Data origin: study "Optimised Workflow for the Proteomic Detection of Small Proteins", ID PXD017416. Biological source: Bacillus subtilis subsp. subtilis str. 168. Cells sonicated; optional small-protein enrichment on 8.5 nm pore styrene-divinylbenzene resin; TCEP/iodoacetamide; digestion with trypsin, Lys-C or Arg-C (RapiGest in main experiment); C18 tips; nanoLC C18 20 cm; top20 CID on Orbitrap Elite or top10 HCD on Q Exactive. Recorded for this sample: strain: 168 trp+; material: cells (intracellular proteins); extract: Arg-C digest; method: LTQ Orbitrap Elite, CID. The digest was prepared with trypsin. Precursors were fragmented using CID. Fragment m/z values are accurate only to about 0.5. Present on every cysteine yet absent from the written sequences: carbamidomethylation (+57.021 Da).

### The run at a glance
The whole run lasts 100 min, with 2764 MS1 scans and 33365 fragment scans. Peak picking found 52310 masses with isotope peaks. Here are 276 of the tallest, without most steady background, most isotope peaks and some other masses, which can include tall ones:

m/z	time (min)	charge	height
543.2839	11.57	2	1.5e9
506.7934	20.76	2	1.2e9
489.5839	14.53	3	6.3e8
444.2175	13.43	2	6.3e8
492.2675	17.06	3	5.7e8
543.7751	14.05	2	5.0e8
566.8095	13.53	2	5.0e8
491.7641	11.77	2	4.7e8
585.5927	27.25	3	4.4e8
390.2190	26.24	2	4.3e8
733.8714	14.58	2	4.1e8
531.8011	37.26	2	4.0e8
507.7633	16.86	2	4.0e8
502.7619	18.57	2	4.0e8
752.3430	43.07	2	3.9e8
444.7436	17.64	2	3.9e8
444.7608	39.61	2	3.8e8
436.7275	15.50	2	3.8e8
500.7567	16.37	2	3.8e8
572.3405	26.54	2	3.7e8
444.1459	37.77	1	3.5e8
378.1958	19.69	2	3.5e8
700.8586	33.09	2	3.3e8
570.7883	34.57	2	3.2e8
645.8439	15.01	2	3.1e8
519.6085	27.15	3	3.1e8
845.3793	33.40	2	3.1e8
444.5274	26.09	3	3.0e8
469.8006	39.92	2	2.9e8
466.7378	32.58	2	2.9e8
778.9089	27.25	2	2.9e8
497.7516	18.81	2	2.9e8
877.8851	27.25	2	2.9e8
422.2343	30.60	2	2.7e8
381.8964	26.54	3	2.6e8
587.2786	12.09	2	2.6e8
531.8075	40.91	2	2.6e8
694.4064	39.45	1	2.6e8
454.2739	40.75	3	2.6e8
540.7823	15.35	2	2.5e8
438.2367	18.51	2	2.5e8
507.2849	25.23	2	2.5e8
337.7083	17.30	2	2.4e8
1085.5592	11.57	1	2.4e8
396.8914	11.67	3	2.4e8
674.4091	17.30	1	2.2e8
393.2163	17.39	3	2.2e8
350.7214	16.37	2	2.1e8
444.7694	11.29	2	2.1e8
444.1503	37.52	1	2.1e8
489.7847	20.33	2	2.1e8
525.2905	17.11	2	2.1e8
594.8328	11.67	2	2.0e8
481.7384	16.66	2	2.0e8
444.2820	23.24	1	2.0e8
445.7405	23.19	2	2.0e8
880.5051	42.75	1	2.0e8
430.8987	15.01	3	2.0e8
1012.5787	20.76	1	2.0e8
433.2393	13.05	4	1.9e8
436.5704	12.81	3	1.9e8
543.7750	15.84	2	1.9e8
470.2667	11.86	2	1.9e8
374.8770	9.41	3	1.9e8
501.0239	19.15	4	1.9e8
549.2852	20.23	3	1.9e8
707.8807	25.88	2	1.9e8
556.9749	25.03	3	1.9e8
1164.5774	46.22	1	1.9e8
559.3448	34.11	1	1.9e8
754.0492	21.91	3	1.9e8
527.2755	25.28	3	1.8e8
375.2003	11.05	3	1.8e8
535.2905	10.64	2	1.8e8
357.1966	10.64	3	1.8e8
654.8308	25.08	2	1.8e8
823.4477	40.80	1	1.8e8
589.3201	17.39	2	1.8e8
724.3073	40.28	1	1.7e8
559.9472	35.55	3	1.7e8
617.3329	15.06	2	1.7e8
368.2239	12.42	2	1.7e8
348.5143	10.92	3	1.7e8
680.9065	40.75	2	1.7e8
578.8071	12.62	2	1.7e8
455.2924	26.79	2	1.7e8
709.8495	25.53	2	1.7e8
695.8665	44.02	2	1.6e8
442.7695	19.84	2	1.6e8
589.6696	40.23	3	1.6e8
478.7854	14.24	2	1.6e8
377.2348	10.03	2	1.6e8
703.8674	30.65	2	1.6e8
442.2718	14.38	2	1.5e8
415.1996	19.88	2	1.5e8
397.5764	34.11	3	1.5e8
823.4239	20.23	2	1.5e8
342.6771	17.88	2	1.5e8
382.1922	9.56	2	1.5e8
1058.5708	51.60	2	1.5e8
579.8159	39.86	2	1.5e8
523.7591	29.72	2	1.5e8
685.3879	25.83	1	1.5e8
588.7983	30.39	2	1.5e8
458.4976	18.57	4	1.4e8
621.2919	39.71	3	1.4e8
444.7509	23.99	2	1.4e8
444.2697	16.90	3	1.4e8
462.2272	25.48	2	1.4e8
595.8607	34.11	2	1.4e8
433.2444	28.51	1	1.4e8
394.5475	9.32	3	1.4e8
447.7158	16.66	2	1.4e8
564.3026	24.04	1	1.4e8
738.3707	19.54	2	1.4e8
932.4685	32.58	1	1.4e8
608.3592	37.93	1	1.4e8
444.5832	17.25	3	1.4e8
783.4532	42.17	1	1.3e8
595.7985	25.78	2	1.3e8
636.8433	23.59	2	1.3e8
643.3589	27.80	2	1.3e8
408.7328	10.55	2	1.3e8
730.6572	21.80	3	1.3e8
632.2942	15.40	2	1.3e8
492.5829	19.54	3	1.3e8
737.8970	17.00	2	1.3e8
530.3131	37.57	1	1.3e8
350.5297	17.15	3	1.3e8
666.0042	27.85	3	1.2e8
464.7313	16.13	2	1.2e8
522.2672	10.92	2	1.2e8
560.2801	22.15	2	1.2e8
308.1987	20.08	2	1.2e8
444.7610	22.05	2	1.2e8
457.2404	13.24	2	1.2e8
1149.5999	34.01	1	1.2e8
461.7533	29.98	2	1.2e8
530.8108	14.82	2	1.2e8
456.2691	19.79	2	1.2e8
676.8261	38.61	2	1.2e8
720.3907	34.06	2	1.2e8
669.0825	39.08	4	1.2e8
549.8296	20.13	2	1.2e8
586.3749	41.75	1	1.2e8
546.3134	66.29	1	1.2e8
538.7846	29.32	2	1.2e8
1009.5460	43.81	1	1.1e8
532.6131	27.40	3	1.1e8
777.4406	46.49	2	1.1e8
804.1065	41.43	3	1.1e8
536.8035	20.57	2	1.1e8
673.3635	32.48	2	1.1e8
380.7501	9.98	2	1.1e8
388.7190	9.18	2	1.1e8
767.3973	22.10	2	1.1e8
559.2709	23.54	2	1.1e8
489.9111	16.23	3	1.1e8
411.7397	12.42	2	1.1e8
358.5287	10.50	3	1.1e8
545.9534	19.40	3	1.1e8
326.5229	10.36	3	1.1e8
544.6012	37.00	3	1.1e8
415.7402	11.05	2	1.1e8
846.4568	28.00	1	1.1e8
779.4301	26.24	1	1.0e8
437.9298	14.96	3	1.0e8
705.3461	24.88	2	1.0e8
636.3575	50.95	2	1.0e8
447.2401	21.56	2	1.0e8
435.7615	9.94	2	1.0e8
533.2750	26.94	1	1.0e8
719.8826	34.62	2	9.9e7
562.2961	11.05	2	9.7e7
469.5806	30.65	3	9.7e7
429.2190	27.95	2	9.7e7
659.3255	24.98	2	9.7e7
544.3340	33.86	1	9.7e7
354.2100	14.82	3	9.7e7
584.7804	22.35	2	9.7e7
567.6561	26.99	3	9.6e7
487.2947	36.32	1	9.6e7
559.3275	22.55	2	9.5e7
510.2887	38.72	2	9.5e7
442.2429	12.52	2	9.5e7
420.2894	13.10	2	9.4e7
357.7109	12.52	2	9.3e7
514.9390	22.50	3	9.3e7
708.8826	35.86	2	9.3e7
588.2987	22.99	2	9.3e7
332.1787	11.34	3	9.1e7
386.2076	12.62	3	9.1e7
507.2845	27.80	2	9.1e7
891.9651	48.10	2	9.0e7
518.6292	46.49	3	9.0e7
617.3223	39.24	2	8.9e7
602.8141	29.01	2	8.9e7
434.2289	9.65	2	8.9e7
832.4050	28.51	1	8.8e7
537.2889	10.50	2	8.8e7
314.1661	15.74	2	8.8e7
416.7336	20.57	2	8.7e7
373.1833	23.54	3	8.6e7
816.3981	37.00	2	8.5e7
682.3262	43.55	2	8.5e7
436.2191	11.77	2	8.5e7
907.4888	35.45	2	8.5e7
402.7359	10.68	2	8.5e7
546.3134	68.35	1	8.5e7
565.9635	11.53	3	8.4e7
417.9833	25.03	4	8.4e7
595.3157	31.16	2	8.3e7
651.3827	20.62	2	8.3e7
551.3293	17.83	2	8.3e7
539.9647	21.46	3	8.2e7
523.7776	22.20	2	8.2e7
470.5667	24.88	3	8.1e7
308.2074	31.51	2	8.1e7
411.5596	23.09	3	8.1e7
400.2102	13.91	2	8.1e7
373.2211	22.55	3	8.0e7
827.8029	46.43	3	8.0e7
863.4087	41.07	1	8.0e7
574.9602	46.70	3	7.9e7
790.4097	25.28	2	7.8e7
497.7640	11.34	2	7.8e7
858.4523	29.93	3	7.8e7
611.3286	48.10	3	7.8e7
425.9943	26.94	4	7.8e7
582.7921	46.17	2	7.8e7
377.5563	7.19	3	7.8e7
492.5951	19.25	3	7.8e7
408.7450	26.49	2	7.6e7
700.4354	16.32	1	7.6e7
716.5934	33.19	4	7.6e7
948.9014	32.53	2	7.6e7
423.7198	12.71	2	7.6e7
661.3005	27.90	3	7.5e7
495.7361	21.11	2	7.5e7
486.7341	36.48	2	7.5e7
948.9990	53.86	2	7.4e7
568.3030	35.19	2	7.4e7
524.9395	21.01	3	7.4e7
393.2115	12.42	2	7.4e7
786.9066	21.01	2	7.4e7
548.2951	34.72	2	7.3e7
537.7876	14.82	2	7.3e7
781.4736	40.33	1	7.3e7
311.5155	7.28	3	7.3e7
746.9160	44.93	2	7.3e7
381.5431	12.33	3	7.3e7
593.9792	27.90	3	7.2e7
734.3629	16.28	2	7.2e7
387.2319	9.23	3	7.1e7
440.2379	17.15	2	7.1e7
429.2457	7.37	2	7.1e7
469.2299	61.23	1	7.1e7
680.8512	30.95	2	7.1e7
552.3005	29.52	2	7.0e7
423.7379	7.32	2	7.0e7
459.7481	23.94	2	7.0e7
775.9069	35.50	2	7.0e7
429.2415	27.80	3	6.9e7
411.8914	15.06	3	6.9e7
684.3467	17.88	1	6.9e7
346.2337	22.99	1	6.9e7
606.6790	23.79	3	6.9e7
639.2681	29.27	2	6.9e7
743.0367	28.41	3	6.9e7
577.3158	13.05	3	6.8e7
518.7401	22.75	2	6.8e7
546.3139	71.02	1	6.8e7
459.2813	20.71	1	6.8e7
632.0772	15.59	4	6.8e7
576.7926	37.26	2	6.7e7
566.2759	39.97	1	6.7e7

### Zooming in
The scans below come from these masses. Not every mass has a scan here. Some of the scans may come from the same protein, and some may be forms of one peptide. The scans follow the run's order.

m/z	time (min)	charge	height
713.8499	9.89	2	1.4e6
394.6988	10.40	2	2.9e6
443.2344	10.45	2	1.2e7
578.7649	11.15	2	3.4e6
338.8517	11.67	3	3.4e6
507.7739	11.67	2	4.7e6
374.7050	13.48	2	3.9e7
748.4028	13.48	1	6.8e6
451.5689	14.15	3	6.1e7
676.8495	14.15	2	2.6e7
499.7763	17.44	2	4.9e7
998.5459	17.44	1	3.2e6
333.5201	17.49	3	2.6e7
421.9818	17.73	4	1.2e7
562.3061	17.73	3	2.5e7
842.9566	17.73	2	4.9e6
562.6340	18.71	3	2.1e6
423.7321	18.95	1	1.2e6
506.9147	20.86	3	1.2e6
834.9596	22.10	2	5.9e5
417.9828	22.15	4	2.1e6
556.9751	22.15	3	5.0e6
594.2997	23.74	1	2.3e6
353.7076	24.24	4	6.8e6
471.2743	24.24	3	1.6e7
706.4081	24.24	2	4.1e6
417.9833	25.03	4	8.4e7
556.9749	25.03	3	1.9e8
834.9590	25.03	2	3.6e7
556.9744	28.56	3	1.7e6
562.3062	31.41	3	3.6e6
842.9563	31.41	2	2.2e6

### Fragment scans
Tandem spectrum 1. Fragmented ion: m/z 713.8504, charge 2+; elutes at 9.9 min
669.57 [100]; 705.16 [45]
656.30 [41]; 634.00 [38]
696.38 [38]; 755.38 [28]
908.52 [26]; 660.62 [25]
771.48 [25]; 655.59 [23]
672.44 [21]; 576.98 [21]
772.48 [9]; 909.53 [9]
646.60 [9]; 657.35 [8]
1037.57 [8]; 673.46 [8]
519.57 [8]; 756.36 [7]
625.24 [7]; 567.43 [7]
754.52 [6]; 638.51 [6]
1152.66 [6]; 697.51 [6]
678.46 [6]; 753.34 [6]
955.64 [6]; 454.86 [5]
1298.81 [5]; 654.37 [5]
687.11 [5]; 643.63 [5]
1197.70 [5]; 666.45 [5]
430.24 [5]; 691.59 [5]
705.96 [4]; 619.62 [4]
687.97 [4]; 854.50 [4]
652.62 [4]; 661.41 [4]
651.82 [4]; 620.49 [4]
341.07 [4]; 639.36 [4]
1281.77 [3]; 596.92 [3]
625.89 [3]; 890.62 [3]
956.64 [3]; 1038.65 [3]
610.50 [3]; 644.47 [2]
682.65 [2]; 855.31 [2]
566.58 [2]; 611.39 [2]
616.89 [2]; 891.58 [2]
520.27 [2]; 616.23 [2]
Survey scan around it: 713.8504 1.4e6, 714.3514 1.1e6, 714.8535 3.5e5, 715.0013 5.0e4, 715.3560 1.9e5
What each peak is: 576.98 (b10++), 634.00 (b11++), 654.37 (b6-H2O), 656.30 (y6), 657.35 (y6 isotope), 669.57 (b12++), 672.44 (b6), 673.46 (b6 isotope), 705.16 (prec-H2O++), 754.52 (b7-NH3), 755.38 (y7), 756.36 (y7 isotope), 771.48 (b7), 772.48 (b7 isotope), 854.50 (y8), 855.31 (y8 isotope), 890.62 (b8-H2O), 908.52 (b8), 909.53 (b8 isotope), 955.64 (y9), 956.64 (y9 isotope), 1037.57 (b9), 1038.65 (b9 isotope), 1152.66 (b10), 1197.70 (y11)
Match: KTNQTVVHEDNAA (near certain, 99%)

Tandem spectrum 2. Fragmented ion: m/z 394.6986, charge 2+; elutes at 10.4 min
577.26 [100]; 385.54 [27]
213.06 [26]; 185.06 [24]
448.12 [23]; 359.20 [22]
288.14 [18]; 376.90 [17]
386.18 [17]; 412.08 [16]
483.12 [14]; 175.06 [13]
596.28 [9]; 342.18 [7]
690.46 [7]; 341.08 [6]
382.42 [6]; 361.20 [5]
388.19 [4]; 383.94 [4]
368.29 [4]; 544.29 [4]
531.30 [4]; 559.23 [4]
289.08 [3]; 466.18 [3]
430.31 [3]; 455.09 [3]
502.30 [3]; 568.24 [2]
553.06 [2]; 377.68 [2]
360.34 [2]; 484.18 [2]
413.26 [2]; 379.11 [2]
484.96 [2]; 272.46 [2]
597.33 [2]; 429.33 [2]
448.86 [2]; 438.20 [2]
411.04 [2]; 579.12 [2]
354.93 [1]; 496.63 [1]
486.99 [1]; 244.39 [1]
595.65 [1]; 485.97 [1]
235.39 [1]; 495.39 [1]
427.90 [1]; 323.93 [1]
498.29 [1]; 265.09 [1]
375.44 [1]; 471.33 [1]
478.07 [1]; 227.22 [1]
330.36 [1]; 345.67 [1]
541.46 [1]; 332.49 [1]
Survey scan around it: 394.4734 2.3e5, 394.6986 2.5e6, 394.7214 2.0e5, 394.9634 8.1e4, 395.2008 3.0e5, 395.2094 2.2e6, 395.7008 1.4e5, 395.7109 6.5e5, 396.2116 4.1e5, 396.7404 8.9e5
What each peak is: 175.06 (y1), 288.14 (y2), 341.08 (b3-H2O), 359.20 (y3), 360.34 (y3 isotope), 385.54 (prec-H2O++), 412.08 (b4-H2O), 483.12 (b5-H2O), 544.29 (y5), 596.28 (b6-H2O), 597.33 (b6-H2O isotope)
Match: EDNAAIR (near certain, 99%)

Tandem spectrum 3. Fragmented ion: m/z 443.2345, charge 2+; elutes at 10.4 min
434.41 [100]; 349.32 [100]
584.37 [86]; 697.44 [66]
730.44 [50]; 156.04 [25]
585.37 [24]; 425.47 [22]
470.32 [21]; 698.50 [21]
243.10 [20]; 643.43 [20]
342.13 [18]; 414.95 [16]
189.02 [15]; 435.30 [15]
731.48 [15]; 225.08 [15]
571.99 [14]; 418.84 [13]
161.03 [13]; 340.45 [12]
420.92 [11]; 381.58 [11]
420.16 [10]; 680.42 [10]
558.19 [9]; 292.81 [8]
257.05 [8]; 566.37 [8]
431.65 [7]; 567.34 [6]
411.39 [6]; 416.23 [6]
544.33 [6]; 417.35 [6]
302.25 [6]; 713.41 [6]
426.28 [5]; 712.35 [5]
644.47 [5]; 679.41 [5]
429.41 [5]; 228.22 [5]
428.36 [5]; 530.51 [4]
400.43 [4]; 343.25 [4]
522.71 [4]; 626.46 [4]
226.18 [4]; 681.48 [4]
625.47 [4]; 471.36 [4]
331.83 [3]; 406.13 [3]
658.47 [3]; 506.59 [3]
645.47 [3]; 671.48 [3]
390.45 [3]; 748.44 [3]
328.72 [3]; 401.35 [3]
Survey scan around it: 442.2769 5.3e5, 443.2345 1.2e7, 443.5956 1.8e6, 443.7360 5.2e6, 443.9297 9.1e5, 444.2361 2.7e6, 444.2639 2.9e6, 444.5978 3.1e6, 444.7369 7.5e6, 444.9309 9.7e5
What each peak is: 156.04 (y1), 161.03 (a2), 189.02 (b2), 243.10 (y2), 292.81 (y5++), 302.25 (b3), 342.13 (y3), 349.32 (y6++), 414.95 (y7++), 416.23 (b4), 434.41 (prec-H2O++), 470.32 (y4), 471.36 (y4 isotope), 544.33 (b5), 566.37 (y5-H2O), 584.37 (y5), 585.37 (y5 isotope), 625.47 (b6-H2O), 626.46 (b6-NH3), 643.43 (b6), 644.47 (b6 isotope), 679.41 (y6-H2O), 680.42 (y6-NH3), 681.48 (y6-NH3 isotope), 697.44 (y6), 698.50 (y6 isotope), 712.35 (b7-H2O), 713.41 (b7-NH3), 730.44 (b7), 731.48 (b7 isotope)
Match: GMINKVSH (near certain, 99%)

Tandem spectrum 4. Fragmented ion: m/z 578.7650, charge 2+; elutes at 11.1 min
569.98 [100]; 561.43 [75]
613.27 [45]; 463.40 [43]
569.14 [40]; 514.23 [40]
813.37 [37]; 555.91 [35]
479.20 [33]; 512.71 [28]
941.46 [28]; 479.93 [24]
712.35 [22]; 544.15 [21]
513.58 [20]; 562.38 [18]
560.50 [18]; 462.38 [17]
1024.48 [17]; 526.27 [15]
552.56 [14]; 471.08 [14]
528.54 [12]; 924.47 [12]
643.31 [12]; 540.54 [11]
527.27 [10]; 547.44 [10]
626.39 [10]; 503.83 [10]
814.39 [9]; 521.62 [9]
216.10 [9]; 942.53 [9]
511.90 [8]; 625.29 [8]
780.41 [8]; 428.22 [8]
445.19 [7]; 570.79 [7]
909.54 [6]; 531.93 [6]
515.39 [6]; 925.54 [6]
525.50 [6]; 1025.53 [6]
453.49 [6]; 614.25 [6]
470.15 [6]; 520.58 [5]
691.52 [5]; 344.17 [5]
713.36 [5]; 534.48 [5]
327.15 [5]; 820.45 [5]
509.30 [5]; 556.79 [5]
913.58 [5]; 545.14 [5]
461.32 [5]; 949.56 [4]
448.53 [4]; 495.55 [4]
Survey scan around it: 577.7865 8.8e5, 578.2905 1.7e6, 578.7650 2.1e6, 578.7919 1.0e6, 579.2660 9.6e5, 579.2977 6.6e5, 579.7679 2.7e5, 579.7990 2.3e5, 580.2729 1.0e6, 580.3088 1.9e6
What each peak is: 216.10 (b2), 327.15 (b3-NH3), 344.17 (b3), 428.22 (b4-NH3), 445.19 (b4), 462.38 (y8-H2O++), 512.71 (b9++), 514.23 (y4), 515.39 (y4 isotope), 526.27 (b5-H2O), 528.54 (y9++), 544.15 (b5), 545.14 (b5 isotope), 569.98 (prec-H2O++), 613.27 (y5), 614.25 (y5 isotope), 625.29 (b6-H2O), 626.39 (b6-NH3), 643.31 (b6), 712.35 (y6), 713.36 (y6 isotope), 780.41 (b7), 813.37 (y7), 814.39 (y7 isotope), 909.54 (b8), 924.47 (y8-NH3), 925.54 (y8-NH3 isotope), 941.46 (y8), 942.53 (y8 isotope), 1024.48 (b9), 1025.53 (b9 isotope)
Match: TNQTVVHEDN (near certain, 99%)

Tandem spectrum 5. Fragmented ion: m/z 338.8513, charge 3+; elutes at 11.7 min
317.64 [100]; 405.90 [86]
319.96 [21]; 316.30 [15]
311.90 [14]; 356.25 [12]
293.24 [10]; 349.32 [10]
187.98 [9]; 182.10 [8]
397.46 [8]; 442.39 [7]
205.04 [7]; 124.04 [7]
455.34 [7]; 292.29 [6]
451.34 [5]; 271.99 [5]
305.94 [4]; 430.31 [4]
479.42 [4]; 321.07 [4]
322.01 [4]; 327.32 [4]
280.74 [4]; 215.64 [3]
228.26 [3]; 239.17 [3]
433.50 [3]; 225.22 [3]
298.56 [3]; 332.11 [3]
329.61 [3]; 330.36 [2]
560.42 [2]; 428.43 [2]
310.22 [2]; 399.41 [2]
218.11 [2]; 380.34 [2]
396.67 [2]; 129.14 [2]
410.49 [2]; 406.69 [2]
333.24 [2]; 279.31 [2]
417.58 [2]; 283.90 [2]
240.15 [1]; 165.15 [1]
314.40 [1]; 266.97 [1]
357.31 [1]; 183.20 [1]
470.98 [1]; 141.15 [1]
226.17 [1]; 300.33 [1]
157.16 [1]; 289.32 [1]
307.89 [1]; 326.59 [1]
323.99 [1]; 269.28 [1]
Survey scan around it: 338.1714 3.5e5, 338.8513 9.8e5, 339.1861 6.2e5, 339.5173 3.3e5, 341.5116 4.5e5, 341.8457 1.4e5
What each peak is: 205.04 (b2), 228.26 (y4++), 280.74 (b5++), 292.29 (y5++), 319.96 (y8+++), 330.36 (b6++), 349.32 (y6++), 356.25 (y3), 357.31 (y3 isotope), 405.90 (y7++), 442.39 (b8++), 455.34 (y4), 479.42 (y8++), 560.42 (b5)
Match: GM[Oxidation]INKVSHL (near certain, 99%)

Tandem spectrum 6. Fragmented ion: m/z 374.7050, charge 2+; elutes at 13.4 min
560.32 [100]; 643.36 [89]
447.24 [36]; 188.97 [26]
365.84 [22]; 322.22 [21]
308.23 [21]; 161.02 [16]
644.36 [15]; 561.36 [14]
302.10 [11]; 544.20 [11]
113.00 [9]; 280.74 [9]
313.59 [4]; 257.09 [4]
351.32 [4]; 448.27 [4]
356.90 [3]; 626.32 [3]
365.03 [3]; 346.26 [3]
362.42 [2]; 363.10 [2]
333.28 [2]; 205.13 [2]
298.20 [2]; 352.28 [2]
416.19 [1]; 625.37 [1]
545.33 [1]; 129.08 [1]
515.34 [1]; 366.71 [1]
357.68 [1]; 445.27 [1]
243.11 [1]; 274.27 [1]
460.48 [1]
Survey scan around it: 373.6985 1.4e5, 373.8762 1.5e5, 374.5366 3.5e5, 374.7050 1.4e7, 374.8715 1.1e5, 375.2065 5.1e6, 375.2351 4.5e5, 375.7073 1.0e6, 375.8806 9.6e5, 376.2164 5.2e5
Relative to scan 3, this peptide measures about 137.06 Da lighter. Shared peaks include scan 3's b2, b3, b4, b5 and b6. Shifted by that mass, divided by the ion's charge: scan 3's y3 to 205.13 (y2 here), y5 to 447.24 (y4 here), y6 to 560.32 (y5 here), y6++ to 280.74 (y5++ here), y7++ to 346.26 (y6++ here).
What each peak is: 161.02 (a2), 188.97 (b2), 205.13 (y2), 280.74 (y5++), 302.10 (b3), 322.22 (b6++), 346.26 (y6++), 365.84 (prec-H2O++), 416.19 (b4), 447.24 (y4), 448.27 (y4 isotope), 544.20 (b5), 545.33 (b5 isotope), 560.32 (y5), 561.36 (y5 isotope), 626.32 (b6-NH3), 643.36 (b6), 644.36 (b6 isotope)
Match: GMINKVS (near certain, 99%)

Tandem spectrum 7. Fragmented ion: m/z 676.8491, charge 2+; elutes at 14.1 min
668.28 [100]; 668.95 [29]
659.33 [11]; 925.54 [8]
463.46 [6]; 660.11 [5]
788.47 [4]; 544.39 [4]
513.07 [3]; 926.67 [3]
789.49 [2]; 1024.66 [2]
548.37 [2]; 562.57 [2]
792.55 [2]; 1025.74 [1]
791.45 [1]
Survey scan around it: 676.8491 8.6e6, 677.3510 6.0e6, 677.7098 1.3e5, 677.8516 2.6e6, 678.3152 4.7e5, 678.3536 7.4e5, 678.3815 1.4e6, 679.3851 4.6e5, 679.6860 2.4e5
What each peak is: 463.46 (y8++), 513.07 (y9++), 544.39 (y5), 548.37 (b5-NH3), 562.57 (y10++), 659.33 (y6), 668.28 (prec-H2O++), 788.47 (y7), 789.49 (y7 isotope), 791.45 (b7-H2O), 925.54 (y8), 926.67 (y8 isotope), 1024.66 (y9), 1025.74 (y9 isotope)
Match: QTVVHEDNAAIR (near certain, 99%)

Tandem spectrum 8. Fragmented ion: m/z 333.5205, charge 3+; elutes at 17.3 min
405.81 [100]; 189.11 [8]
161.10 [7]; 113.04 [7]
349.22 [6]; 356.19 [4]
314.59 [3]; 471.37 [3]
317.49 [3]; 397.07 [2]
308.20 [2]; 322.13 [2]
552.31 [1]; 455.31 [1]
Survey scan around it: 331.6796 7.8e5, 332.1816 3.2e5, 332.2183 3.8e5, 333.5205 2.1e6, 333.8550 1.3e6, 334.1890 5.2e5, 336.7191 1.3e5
Compared with scan 5, this peptide measures about 15.99 Da lighter. Shared peaks include scan 5's y3, y4, y6++ and y7++. Moved by the same mass, divided by the ion's charge: scan 5's b2 to 189.11, y8++ to 471.37, y8+++ to 314.59.
What each peak is: 161.10 (a2), 189.11 (b2), 314.59 (y8+++), 349.22 (y6++), 356.19 (y3), 405.81 (y7++), 455.31 (y4), 471.37 (y8++)
Match: GMINKVSHL (near certain, 99%)

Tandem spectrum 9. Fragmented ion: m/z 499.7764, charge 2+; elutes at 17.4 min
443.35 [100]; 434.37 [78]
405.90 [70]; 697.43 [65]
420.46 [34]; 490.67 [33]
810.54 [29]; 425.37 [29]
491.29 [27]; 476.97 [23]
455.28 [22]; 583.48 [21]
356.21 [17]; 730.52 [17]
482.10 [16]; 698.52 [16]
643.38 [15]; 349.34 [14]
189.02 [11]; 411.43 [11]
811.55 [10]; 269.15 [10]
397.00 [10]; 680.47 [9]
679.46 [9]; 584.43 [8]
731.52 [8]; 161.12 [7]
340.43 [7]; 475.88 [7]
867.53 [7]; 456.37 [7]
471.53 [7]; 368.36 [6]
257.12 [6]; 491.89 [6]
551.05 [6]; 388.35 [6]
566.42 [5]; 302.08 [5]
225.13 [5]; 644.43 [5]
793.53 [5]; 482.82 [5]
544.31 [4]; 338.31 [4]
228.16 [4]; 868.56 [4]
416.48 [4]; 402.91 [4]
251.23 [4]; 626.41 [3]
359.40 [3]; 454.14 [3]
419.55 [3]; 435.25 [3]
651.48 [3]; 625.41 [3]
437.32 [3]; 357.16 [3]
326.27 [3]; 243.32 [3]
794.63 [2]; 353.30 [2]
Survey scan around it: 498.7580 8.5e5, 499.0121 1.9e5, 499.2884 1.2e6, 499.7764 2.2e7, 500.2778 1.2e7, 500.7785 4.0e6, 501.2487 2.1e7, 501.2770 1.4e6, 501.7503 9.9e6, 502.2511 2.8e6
The same neutral mass as scan 8, at another charge and at about the same time. Recurring here: that scan's b2, y3, y4, y6++ and y7++.
What each peak is: 161.12 (a2), 189.02 (b2), 228.16 (y4++), 251.23 (y2-H2O), 269.15 (y2), 302.08 (b3), 349.34 (y6++), 356.21 (y3), 357.16 (y3 isotope), 397.00 (y7-H2O++), 405.90 (y7++), 434.37 (b8++), 437.32 (y4-H2O), 455.28 (y4), 456.37 (y4 isotope), 490.67 (prec-H2O++), 544.31 (b5), 566.42 (y5-NH3), 583.48 (y5), 584.43 (y5 isotope), 625.41 (b6-H2O), 626.41 (b6-NH3), 643.38 (b6), 644.43 (b6 isotope), 679.46 (y6-H2O), 680.47 (y6-NH3), 697.43 (y6), 698.52 (y6 isotope), 730.52 (b7), 731.52 (b7 isotope), 793.53 (y7-NH3), 794.63 (y7-NH3 isotope), 810.54 (y7), 811.55 (y7 isotope), 867.53 (b8), 868.56 (b8 isotope)
Match: GMINKVSHL (near certain, 99%)

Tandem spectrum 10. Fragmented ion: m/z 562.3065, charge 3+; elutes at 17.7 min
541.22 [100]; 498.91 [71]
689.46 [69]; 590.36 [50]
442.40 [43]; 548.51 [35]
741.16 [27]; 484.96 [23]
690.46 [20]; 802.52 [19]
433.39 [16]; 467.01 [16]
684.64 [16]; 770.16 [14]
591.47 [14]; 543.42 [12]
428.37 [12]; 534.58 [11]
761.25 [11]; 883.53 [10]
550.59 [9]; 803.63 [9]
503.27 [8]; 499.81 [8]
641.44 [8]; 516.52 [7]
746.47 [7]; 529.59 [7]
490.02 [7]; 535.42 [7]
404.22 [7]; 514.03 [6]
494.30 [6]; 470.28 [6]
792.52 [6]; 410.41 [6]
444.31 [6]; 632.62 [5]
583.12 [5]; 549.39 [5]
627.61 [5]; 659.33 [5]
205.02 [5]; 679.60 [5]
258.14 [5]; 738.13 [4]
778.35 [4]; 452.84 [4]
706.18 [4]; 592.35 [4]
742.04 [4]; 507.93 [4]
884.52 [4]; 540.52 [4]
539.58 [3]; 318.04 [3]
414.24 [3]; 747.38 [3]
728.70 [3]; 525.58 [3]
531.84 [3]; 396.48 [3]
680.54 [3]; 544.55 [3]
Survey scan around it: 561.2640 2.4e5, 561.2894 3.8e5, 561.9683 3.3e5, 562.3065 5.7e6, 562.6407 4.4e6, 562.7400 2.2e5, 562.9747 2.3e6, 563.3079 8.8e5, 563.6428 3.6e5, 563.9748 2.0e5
Relative to scan 5, the neutral mass is about 670.37 Da heavier. Recurring here: that scan's b2 and b8++. Moved by the same mass, divided by the ion's charge: scan 5's y6++ to 684.64 (y12++ here), y7++ to 741.16 (y13++ here).
What each peak is: 205.02 (b2), 258.14 (y2-H2O), 404.22 (y3), 414.24 (b4-H2O), 433.39 (b8-H2O++), 442.40 (b8++), 470.28 (y8++), 498.91 (b9++), 503.27 (y4), 543.42 (y14+++ or b5-NH3), 548.51 (b10++), 590.36 (y5), 591.47 (y5 isotope), 659.33 (b6), 684.64 (y12++), 689.46 (y6), 690.46 (y6 isotope), 741.16 (y13++), 746.47 (b7), 747.38 (b7 isotope), 770.16 (b14++), 802.52 (y7), 803.63 (y7 isotope), 883.53 (b8), 884.52 (b8 isotope)
Match: GM[Oxidation]INKVSHLVSVKEQ (near certain, 99%)

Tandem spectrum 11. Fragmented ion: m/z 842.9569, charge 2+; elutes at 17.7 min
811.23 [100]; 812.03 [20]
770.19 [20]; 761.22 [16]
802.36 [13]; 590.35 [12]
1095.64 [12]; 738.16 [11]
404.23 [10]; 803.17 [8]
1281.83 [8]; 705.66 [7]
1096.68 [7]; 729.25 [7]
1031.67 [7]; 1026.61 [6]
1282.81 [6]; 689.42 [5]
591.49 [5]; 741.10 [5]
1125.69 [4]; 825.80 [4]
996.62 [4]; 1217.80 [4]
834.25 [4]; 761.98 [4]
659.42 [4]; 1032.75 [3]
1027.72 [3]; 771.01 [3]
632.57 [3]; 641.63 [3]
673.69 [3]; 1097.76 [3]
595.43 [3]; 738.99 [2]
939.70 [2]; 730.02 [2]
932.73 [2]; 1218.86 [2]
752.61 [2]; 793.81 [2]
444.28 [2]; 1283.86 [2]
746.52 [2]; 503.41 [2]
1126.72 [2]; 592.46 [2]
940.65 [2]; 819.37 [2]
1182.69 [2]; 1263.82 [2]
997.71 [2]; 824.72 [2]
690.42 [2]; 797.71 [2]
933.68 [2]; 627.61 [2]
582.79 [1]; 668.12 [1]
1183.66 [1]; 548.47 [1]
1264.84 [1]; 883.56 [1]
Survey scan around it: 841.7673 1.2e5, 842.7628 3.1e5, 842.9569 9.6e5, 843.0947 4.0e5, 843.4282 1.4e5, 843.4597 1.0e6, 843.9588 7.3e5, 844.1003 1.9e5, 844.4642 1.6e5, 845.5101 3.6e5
Same neutral mass as scan 10, in a different charge state and at about the same time. Shared peaks include that scan's b6, b14++, y3, y5, y6, y7 and y13++.
What each peak is: 404.23 (y3), 590.35 (y5), 591.49 (y5 isotope), 659.42 (b6), 689.42 (y6), 690.42 (y6 isotope), 741.10 (y13++), 770.19 (b14++), 802.36 (y7), 803.17 (y7 isotope), 939.70 (y8), 940.65 (y8 isotope), 996.62 (b9), 997.71 (b9 isotope), 1026.61 (y9), 1027.72 (y9 isotope), 1095.64 (b10), 1096.68 (b10 isotope), 1125.69 (y10), 1126.72 (y10 isotope), 1182.69 (b11), 1183.66 (b11 isotope), 1281.83 (b12), 1282.81 (b12 isotope)
Match: GM[Oxidation]INKVSHLVSVKEQ (near certain, 99%)

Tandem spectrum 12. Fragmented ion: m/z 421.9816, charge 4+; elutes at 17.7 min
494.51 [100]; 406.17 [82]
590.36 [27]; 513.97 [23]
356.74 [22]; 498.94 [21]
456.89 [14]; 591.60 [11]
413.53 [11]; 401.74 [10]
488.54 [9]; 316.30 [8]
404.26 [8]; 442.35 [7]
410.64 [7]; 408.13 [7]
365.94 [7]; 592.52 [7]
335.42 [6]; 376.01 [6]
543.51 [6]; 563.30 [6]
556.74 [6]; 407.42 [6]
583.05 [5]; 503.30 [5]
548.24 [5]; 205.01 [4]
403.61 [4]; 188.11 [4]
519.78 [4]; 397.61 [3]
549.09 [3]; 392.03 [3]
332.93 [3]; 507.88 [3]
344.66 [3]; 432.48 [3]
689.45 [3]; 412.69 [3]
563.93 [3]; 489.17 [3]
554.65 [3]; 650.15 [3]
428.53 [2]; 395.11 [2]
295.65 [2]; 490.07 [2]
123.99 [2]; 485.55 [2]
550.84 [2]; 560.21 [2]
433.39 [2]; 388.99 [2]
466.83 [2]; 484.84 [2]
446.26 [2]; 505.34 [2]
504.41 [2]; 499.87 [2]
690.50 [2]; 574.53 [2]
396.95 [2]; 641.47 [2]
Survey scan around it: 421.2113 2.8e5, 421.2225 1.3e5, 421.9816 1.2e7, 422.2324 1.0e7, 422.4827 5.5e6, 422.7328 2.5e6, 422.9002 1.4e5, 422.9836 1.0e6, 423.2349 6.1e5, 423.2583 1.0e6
Same neutral mass as scan 10, in a different charge state and at about the same time. Shared peaks include scan 10's b2, b9++, y3, y4, y5 and y6.
What each peak is: 205.01 (b2), 401.74 (y7++), 404.26 (y3), 456.89 (y12+++), 488.54 (y13-H2O+++), 494.51 (y13+++), 498.94 (b9++), 503.30 (y4), 504.41 (y4 isotope), 513.97 (y9++), 560.21 (b5), 590.36 (y5), 689.45 (y6)
Match: GM[Oxidation]INKVSHLVSVKEQ (near certain, 99%)

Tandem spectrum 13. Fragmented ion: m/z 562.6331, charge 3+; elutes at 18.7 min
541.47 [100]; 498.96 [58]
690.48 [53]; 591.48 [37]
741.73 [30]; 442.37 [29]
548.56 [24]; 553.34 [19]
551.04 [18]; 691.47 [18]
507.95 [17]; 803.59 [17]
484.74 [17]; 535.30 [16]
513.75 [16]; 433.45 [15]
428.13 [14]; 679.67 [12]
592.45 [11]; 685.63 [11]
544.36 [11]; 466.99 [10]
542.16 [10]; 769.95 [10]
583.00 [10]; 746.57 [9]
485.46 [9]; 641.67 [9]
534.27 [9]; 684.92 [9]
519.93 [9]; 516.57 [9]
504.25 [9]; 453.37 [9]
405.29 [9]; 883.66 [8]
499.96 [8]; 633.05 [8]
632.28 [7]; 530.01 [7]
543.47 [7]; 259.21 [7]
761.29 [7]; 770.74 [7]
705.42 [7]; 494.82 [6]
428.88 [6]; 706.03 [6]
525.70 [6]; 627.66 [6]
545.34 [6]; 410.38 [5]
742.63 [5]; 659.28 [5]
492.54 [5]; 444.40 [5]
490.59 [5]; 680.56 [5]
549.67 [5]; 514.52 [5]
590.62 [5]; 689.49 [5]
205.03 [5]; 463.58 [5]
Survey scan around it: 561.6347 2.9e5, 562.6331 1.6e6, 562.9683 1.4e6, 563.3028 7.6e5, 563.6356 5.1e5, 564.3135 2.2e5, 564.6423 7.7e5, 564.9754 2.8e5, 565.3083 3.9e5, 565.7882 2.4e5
Against scan 10, the neutral mass is about 0.98 Da heavier. Shared peaks include scan 10's b6, b7, b8, b8++, b9++, b10++, b14++ and y12++.
What each peak is: 205.03 (b2), 259.21 (y2-H2O), 405.29 (y3), 433.45 (b8-H2O++), 442.37 (b8++), 498.96 (b9++), 504.25 (y4), 548.56 (b10++), 583.00 (b11-H2O++), 591.48 (y5), 592.45 (y5 isotope), 641.67 (b12++), 659.28 (b6), 684.92 (y12++), 690.48 (y6), 691.47 (y6 isotope), 705.42 (b13++), 741.73 (y13++), 746.57 (b7), 769.95 (b14++), 803.59 (y7), 883.66 (b8)
Match: GM[Oxidation]INKVSHLVSVKEQ[Deamidated] (near certain, 98%)

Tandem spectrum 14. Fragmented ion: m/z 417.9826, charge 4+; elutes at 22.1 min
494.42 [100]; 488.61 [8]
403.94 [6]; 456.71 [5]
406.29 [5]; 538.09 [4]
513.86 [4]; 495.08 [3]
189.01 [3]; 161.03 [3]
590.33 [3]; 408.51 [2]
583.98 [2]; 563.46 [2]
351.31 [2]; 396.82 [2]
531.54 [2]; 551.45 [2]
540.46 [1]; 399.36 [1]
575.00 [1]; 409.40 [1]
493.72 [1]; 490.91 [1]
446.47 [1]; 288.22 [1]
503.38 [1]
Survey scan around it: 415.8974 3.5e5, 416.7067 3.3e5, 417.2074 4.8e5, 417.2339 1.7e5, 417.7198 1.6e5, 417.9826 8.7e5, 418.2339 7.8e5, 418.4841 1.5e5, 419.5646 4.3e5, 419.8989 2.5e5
Compared with scan 12, the neutral mass is about 16.00 Da lighter. The peaks in common include scan 12's y5, y9++, y12+++ and y13+++. Shifted by that mass: scan 12's b2 to 189.01.
What each peak is: 161.03 (a2), 189.01 (b2), 456.71 (y12+++), 488.61 (y13-H2O+++ or y13-NH3+++), 494.42 (y13+++), 513.86 (y9++), 538.09 (y14+++), 583.98 (b11++), 590.33 (y5)
Match: GMINKVSHLVSVKEQ (near certain, 99%)

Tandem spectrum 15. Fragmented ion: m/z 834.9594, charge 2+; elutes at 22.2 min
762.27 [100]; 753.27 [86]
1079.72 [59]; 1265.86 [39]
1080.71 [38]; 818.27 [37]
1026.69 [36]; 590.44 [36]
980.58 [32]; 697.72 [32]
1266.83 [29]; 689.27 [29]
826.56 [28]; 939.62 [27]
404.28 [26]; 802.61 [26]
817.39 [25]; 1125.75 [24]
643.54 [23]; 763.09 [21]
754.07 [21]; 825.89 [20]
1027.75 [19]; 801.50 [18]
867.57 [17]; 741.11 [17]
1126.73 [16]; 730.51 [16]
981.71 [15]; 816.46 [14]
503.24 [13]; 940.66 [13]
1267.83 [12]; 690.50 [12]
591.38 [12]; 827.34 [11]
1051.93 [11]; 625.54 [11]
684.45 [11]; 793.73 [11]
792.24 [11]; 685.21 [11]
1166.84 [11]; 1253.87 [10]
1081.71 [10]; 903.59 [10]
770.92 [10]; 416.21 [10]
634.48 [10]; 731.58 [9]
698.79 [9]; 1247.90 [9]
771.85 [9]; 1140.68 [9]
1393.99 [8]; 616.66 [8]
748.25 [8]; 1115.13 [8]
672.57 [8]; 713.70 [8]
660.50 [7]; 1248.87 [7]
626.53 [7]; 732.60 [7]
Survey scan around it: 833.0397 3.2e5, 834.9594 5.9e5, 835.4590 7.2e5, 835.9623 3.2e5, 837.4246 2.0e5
Against scan 10, this peptide measures about 15.99 Da lighter. The peaks in common include that scan's y3, y5, y7, y12++ and y13++. Moved by the same mass, divided by the ion's charge: scan 10's b6 to 643.54, b7 to 730.51, b8 to 867.57, b14++ to 762.27.
What each peak is: 404.28 (y3), 416.21 (b4), 590.44 (y5), 591.38 (y5 isotope), 625.54 (b6-H2O), 643.54 (b6), 672.57 (y6-NH3), 684.45 (y12++), 697.72 (b13++), 730.51 (b7), 731.58 (b7 isotope), 741.11 (y13++), 762.27 (b14++), 802.61 (y7), 867.57 (b8), 939.62 (y8), 940.66 (y8 isotope), 980.58 (b9), 981.71 (b9 isotope), 1026.69 (y9), 1027.75 (y9 isotope), 1079.72 (b10), 1080.71 (b10 isotope), 1125.75 (y10), 1126.73 (y10 isotope), 1166.84 (b11), 1247.90 (b12-H2O), 1253.87 (y11), 1265.86 (b12), 1266.83 (b12 isotope), 1393.99 (b13)
Match: GMINKVSHLVSVKEQ (near certain, 99%)

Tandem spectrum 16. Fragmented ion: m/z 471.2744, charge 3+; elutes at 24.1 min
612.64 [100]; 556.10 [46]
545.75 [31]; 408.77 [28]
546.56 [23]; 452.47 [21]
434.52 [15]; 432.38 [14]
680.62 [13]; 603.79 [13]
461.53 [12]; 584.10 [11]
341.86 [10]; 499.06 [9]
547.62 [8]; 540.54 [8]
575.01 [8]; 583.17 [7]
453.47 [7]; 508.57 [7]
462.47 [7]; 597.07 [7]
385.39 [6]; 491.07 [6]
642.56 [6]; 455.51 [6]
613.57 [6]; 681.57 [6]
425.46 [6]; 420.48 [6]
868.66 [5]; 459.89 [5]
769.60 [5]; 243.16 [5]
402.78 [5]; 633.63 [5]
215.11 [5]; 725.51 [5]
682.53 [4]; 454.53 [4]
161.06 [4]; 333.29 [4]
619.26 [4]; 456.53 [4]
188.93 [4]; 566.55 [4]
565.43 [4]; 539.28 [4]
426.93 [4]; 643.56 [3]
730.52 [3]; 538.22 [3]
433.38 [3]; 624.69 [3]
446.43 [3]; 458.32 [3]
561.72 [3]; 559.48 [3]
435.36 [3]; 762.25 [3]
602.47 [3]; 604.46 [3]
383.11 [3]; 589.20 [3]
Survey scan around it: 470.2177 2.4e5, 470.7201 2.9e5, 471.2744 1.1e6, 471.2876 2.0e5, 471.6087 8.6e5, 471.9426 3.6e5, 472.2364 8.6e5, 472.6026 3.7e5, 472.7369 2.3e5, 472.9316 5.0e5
Against scan 14, this peptide measures about 257.10 Da lighter. Shared peaks include scan 14's b2 and b11++. Shifted by that mass, divided by the ion's charge: that scan's y9++ to 385.39 (y7++ here), y13+++ to 408.77 (y11+++ here), y14+++ to 452.47 (y12+++ here).
What each peak is: 161.06 (a2), 188.93 (b2), 341.86 (y6++), 385.39 (y7++), 408.77 (y11+++), 432.38 (y4), 433.38 (y4 isotope), 434.52 (b8++), 452.47 (y12+++), 499.06 (y9++), 540.54 (b10++), 545.75 (y5), 556.10 (y10++), 584.10 (b11++), 603.79 (y11-H2O++ or y11-NH3++), 612.64 (y11++), 730.52 (b7), 769.60 (y7), 868.66 (y8)
Match: GMINKVSHLVSVK (near certain, 99%)

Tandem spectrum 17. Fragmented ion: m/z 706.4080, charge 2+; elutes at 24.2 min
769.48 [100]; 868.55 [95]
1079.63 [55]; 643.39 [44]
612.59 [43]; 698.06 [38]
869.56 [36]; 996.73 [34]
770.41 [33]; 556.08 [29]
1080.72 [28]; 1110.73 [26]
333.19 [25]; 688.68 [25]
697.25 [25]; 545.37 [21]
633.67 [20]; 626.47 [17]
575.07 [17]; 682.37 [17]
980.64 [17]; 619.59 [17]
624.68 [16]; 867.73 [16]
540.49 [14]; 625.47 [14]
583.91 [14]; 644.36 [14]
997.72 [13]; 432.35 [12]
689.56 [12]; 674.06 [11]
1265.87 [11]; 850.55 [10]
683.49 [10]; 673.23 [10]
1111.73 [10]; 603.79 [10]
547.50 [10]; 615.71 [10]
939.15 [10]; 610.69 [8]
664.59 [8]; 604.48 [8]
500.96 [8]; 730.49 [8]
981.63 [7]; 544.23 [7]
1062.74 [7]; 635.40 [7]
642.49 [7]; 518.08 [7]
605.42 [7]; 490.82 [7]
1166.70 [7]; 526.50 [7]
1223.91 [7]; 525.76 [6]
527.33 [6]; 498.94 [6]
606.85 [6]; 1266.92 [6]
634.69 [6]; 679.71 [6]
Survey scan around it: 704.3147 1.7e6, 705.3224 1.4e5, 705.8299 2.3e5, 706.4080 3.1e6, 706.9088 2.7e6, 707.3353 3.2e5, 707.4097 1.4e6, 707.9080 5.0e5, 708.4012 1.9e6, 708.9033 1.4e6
The same neutral mass as scan 16, in a different charge state and at about the same time. Shared peaks include scan 16's b11++, y4, y5, y7, y8, y9++, y10++ and y11++.
What each peak is: 333.19 (y3), 432.35 (y4), 498.94 (y9++), 540.49 (b10++), 544.23 (b5), 545.37 (y5), 556.08 (y10++), 583.91 (b11++), 612.59 (y11++), 643.39 (b6), 644.36 (b6 isotope), 664.59 (y6-H2O), 682.37 (y6), 697.25 (prec-H2O++), 730.49 (b7), 769.48 (y7), 770.41 (y7 isotope), 850.55 (y8-H2O), 868.55 (y8), 869.56 (y8 isotope), 980.64 (b9), 981.63 (b9 isotope), 996.73 (y9), 997.72 (y9 isotope), 1062.74 (b10-NH3), 1079.63 (b10), 1080.72 (b10 isotope), 1110.73 (y10), 1111.73 (y10 isotope), 1166.70 (b11), 1223.91 (y11), 1265.87 (b12), 1266.92 (b12 isotope)
Match: GMINKVSHLVSVK (near certain, 99%)

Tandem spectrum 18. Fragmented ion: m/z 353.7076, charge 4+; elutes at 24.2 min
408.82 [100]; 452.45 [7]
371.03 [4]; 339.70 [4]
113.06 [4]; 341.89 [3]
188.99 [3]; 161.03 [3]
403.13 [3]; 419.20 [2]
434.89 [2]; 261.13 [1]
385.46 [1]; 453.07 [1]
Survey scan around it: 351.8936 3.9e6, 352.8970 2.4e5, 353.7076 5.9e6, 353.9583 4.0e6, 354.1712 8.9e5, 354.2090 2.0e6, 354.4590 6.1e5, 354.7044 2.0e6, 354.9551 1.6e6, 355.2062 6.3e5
The same neutral mass as scan 16, at another charge and at about the same time. Shared peaks include that scan's b2, y6++, y11+++ and y12+++.
What each peak is: 161.03 (a2), 188.99 (b2), 341.89 (y6++), 371.03 (y10+++), 408.82 (y11+++), 452.45 (y12+++)
Match: GMINKVSHLVSVK (near certain, 98%)

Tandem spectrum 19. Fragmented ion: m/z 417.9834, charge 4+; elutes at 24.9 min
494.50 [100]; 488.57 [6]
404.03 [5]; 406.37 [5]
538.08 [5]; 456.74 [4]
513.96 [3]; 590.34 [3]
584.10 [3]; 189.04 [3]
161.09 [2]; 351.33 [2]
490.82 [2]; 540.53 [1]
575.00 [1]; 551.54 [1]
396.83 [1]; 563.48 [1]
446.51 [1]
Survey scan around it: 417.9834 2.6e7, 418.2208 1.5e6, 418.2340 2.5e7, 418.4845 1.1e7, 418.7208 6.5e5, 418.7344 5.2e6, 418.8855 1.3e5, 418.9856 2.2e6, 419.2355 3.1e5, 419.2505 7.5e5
Same precursor as scan 14, but 3 min later. Recurring here: that scan's b2, b11++, y5, y9++, y12+++, y13+++ and y14+++.
What each peak is: 161.09 (a2), 189.04 (b2), 404.03 (y3), 456.74 (y12+++), 494.50 (y13+++), 513.96 (y9++), 538.08 (y14+++), 584.10 (b11++), 590.34 (y5)
Match: GMINKVSHLVSVKEQ (near certain, 99%)

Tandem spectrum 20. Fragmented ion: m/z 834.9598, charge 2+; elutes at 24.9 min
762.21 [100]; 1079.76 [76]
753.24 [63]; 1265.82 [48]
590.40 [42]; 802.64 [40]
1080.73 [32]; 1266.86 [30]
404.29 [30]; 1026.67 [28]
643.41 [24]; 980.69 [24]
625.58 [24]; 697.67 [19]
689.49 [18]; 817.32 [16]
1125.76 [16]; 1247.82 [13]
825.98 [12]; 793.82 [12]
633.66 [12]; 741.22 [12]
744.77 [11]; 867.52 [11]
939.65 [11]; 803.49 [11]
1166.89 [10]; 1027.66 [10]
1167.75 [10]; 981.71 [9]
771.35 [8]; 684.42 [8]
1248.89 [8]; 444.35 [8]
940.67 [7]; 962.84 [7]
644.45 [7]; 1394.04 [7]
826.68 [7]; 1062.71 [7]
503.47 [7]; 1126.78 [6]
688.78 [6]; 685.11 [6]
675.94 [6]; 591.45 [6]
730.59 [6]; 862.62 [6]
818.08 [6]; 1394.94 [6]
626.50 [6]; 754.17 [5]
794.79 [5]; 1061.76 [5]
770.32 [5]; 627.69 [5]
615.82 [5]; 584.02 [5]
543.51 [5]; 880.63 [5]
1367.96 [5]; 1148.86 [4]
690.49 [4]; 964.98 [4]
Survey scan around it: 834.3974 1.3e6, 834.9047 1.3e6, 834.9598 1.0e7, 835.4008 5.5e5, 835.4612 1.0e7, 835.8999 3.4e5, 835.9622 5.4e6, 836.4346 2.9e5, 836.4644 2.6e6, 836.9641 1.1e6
Same precursor as scan 15, but 3 min later. Shared peaks include that scan's y3, y5, y7, y8, y9, y10, y12++ and y13++.
What each peak is: 404.29 (y3), 503.47 (y4), 590.40 (y5), 591.45 (y5 isotope), 625.58 (b6-H2O), 633.66 (b12++), 643.41 (b6), 644.45 (b6 isotope), 684.42 (y12++), 689.49 (y6), 690.49 (y6 isotope), 697.67 (b13++), 730.59 (b7), 741.22 (y13++), 762.21 (b14++), 802.64 (y7), 803.49 (y7 isotope), 825.98 (prec-H2O++), 867.52 (b8), 939.65 (y8), 940.67 (y8 isotope), 980.69 (b9), 981.71 (b9 isotope), 1026.67 (y9), 1027.66 (y9 isotope), 1061.76 (b10-H2O), 1062.71 (b10-NH3), 1079.76 (b10), 1080.73 (b10 isotope), 1125.76 (y10), 1126.78 (y10 isotope), 1148.86 (b11-H2O), 1247.82 (b12-H2O), 1248.89 (b12-H2O isotope), 1265.82 (b12), 1266.86 (b12 isotope), 1367.96 (y12), 1394.04 (b13), 1394.94 (b13 isotope)
Match: GMINKVSHLVSVKEQ (near certain, 99%)

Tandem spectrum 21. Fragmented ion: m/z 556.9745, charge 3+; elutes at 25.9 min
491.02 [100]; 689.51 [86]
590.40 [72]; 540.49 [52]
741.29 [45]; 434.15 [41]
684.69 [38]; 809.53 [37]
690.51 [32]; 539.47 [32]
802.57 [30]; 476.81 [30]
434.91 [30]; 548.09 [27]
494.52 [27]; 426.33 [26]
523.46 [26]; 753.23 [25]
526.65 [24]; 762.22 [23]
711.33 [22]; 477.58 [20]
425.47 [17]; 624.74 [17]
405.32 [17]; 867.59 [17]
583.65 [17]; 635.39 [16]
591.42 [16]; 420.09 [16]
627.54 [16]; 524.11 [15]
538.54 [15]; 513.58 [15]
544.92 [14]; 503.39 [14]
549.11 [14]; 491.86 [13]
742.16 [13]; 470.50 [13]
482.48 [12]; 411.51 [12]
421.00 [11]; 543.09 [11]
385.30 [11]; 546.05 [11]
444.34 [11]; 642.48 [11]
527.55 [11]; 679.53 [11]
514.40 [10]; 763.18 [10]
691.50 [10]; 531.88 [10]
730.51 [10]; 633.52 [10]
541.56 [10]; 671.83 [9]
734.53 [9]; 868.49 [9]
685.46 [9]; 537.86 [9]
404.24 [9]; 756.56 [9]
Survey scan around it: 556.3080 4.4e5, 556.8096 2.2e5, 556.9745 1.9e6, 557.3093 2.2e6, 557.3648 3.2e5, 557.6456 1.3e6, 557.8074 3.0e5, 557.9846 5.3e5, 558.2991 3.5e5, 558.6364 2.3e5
The same neutral mass as scan 15, at another charge, but 4 min later. Shared peaks include that scan's b7, b8, b14++, y3, y5, y7, y12++ and y13++.
What each peak is: 404.24 (y3), 434.15 (b8++), 470.50 (y8++), 491.02 (b9++), 503.39 (y4), 540.49 (b10++), 590.40 (y5), 591.42 (y5 isotope), 627.54 (y11++), 633.52 (b12++), 684.69 (y12++), 689.51 (y6), 690.51 (y6 isotope), 730.51 (b7), 741.29 (y13++), 762.22 (b14++), 802.57 (y7), 867.59 (b8), 868.49 (b8 isotope)
Match: GMINKVSHLVSVKEQ (near certain, 99%)

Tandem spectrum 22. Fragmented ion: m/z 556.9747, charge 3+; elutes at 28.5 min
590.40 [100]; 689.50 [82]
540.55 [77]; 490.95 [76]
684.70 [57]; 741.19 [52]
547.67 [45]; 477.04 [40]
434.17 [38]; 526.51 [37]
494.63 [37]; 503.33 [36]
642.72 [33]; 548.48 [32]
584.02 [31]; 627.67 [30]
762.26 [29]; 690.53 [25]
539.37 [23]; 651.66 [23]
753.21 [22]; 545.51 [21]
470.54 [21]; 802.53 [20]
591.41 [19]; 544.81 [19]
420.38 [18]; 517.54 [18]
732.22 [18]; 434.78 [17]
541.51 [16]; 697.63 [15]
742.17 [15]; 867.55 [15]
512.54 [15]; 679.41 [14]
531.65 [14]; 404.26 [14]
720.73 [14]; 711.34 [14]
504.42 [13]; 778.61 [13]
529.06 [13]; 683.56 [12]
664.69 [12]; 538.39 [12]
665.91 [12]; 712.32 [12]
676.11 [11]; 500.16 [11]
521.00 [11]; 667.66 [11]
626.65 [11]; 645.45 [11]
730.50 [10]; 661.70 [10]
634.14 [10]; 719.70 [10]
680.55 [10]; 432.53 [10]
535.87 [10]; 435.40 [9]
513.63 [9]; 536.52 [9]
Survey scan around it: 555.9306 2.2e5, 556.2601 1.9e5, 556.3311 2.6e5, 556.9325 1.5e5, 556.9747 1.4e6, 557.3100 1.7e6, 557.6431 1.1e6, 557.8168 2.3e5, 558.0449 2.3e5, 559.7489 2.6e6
Same precursor as scan 21, but 3 min later. Shared peaks include scan 21's y4, y5, y6, y7, y8++, y11++, y12++ and y13++.
What each peak is: 404.26 (y3), 434.17 (b8++), 470.54 (y8++), 490.95 (b9++), 494.63 (y13+++), 503.33 (y4), 504.42 (y4 isotope), 540.55 (b10++), 584.02 (b11++), 590.40 (y5), 591.41 (y5 isotope), 627.67 (y11++), 684.70 (y12++), 689.50 (y6), 690.53 (y6 isotope), 697.63 (b13++), 730.50 (b7), 741.19 (y13++), 762.26 (b14++), 802.53 (y7), 867.55 (b8)
Match: GMINKVSHLVSVKEQ (near certain, 99%)

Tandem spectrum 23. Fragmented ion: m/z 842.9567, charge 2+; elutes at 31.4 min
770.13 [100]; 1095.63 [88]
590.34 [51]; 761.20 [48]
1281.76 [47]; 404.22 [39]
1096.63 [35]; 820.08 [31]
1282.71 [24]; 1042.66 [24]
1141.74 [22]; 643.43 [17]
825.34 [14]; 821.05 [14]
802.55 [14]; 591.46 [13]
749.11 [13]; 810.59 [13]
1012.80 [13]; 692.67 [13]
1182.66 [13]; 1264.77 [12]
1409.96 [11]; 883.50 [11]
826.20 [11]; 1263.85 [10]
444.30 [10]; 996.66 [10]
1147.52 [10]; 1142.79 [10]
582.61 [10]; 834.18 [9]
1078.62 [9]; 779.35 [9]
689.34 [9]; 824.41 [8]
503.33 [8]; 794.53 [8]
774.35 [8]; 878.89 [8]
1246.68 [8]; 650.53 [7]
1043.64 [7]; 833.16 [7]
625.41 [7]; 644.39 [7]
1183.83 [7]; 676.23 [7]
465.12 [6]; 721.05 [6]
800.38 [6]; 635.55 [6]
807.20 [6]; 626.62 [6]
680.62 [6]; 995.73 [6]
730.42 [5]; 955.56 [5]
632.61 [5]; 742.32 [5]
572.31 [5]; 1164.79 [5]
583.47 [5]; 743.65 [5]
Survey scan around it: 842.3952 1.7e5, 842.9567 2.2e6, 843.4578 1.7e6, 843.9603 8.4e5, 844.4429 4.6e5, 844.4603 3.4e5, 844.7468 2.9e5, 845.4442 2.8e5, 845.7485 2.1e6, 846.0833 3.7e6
Same precursor as scan 11, but 14 min later. A modification may sit on another residue here, which would move the fragments between the two sites. Shared peaks include scan 11's b10, b11, b12, b14++, y3, y5, y6 and y7.
What each peak is: 404.22 (y3), 503.33 (y4), 572.31 (y5-H2O), 590.34 (y5), 591.46 (y5 isotope), 625.41 (b6-H2O), 635.55 (y11++), 643.43 (b6), 644.39 (b6 isotope), 689.34 (y6), 692.67 (y12++), 730.42 (b7), 749.11 (y13++), 770.13 (b14++), 802.55 (y7), 834.18 (prec-H2O++), 883.50 (b8), 955.56 (y8), 996.66 (b9), 1042.66 (y9), 1043.64 (y9 isotope), 1078.62 (b10-NH3), 1095.63 (b10), 1096.63 (b10 isotope), 1141.74 (y10), 1142.79 (y10 isotope), 1164.79 (b11-H2O), 1182.66 (b11), 1183.83 (b11 isotope), 1264.77 (b12-NH3), 1281.76 (b12), 1282.71 (b12 isotope), 1409.96 (b13)
Match: GMINKVSH[Oxidation]LVSVKEQ (near certain, 99%)

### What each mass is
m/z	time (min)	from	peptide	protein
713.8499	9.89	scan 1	KTNQTVVHEDNAA	rpmD
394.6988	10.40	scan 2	EDNAAIR	rpmD
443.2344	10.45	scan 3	GMINKVSH	rpmD
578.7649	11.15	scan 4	TNQTVVHEDN	rpmD
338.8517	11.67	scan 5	GM[Oxidation]INKVSHL	rpmD
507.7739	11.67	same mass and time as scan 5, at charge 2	GM[Oxidation]INKVSHL	rpmD
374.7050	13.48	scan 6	GMINKVS	rpmD
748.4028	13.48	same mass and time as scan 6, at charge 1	GMINKVS	rpmD
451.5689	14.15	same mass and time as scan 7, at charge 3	QTVVHEDNAAIR	rpmD
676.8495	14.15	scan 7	QTVVHEDNAAIR	rpmD
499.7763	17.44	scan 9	GMINKVSHL	rpmD
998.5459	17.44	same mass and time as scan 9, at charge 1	GMINKVSHL	rpmD
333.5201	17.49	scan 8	GMINKVSHL	rpmD
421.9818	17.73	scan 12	GM[Oxidation]INKVSHLVSVKEQ	rpmD
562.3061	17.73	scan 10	GM[Oxidation]INKVSHLVSVKEQ	rpmD
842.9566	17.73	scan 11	GM[Oxidation]INKVSHLVSVKEQ	rpmD
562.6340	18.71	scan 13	GM[Oxidation]INKVSHLVSVKEQ[Deamidated]	rpmD
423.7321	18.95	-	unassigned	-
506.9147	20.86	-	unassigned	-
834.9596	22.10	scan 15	GMINKVSHLVSVKEQ	rpmD
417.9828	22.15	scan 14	GMINKVSHLVSVKEQ	rpmD
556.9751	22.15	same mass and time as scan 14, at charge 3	GMINKVSHLVSVKEQ	rpmD
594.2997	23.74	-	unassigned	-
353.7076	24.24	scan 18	GMINKVSHLVSVK	rpmD
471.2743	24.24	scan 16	GMINKVSHLVSVK	rpmD
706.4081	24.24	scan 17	GMINKVSHLVSVK	rpmD
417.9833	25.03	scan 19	GMINKVSHLVSVKEQ	rpmD
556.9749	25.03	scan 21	GMINKVSHLVSVKEQ	rpmD
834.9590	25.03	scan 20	GMINKVSHLVSVKEQ	rpmD
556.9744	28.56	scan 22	GMINKVSHLVSVKEQ	rpmD
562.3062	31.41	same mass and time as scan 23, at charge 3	GMINKVSH[Oxidation]LVSVKEQ	rpmD
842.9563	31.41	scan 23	GMINKVSH[Oxidation]LVSVKEQ	rpmD

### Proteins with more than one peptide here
- Scans 1, 2, 3, 4, 5, 6, 7, 8, 9, 10, 11, 12, 13, 14, 15, 16, 17, 18, 19, 20, 21, 22 and 23: 9 peptides of Large ribosomal subunit protein uL30 (rpmD, P19947). These scans cover residues 30-59 of its 59 residues.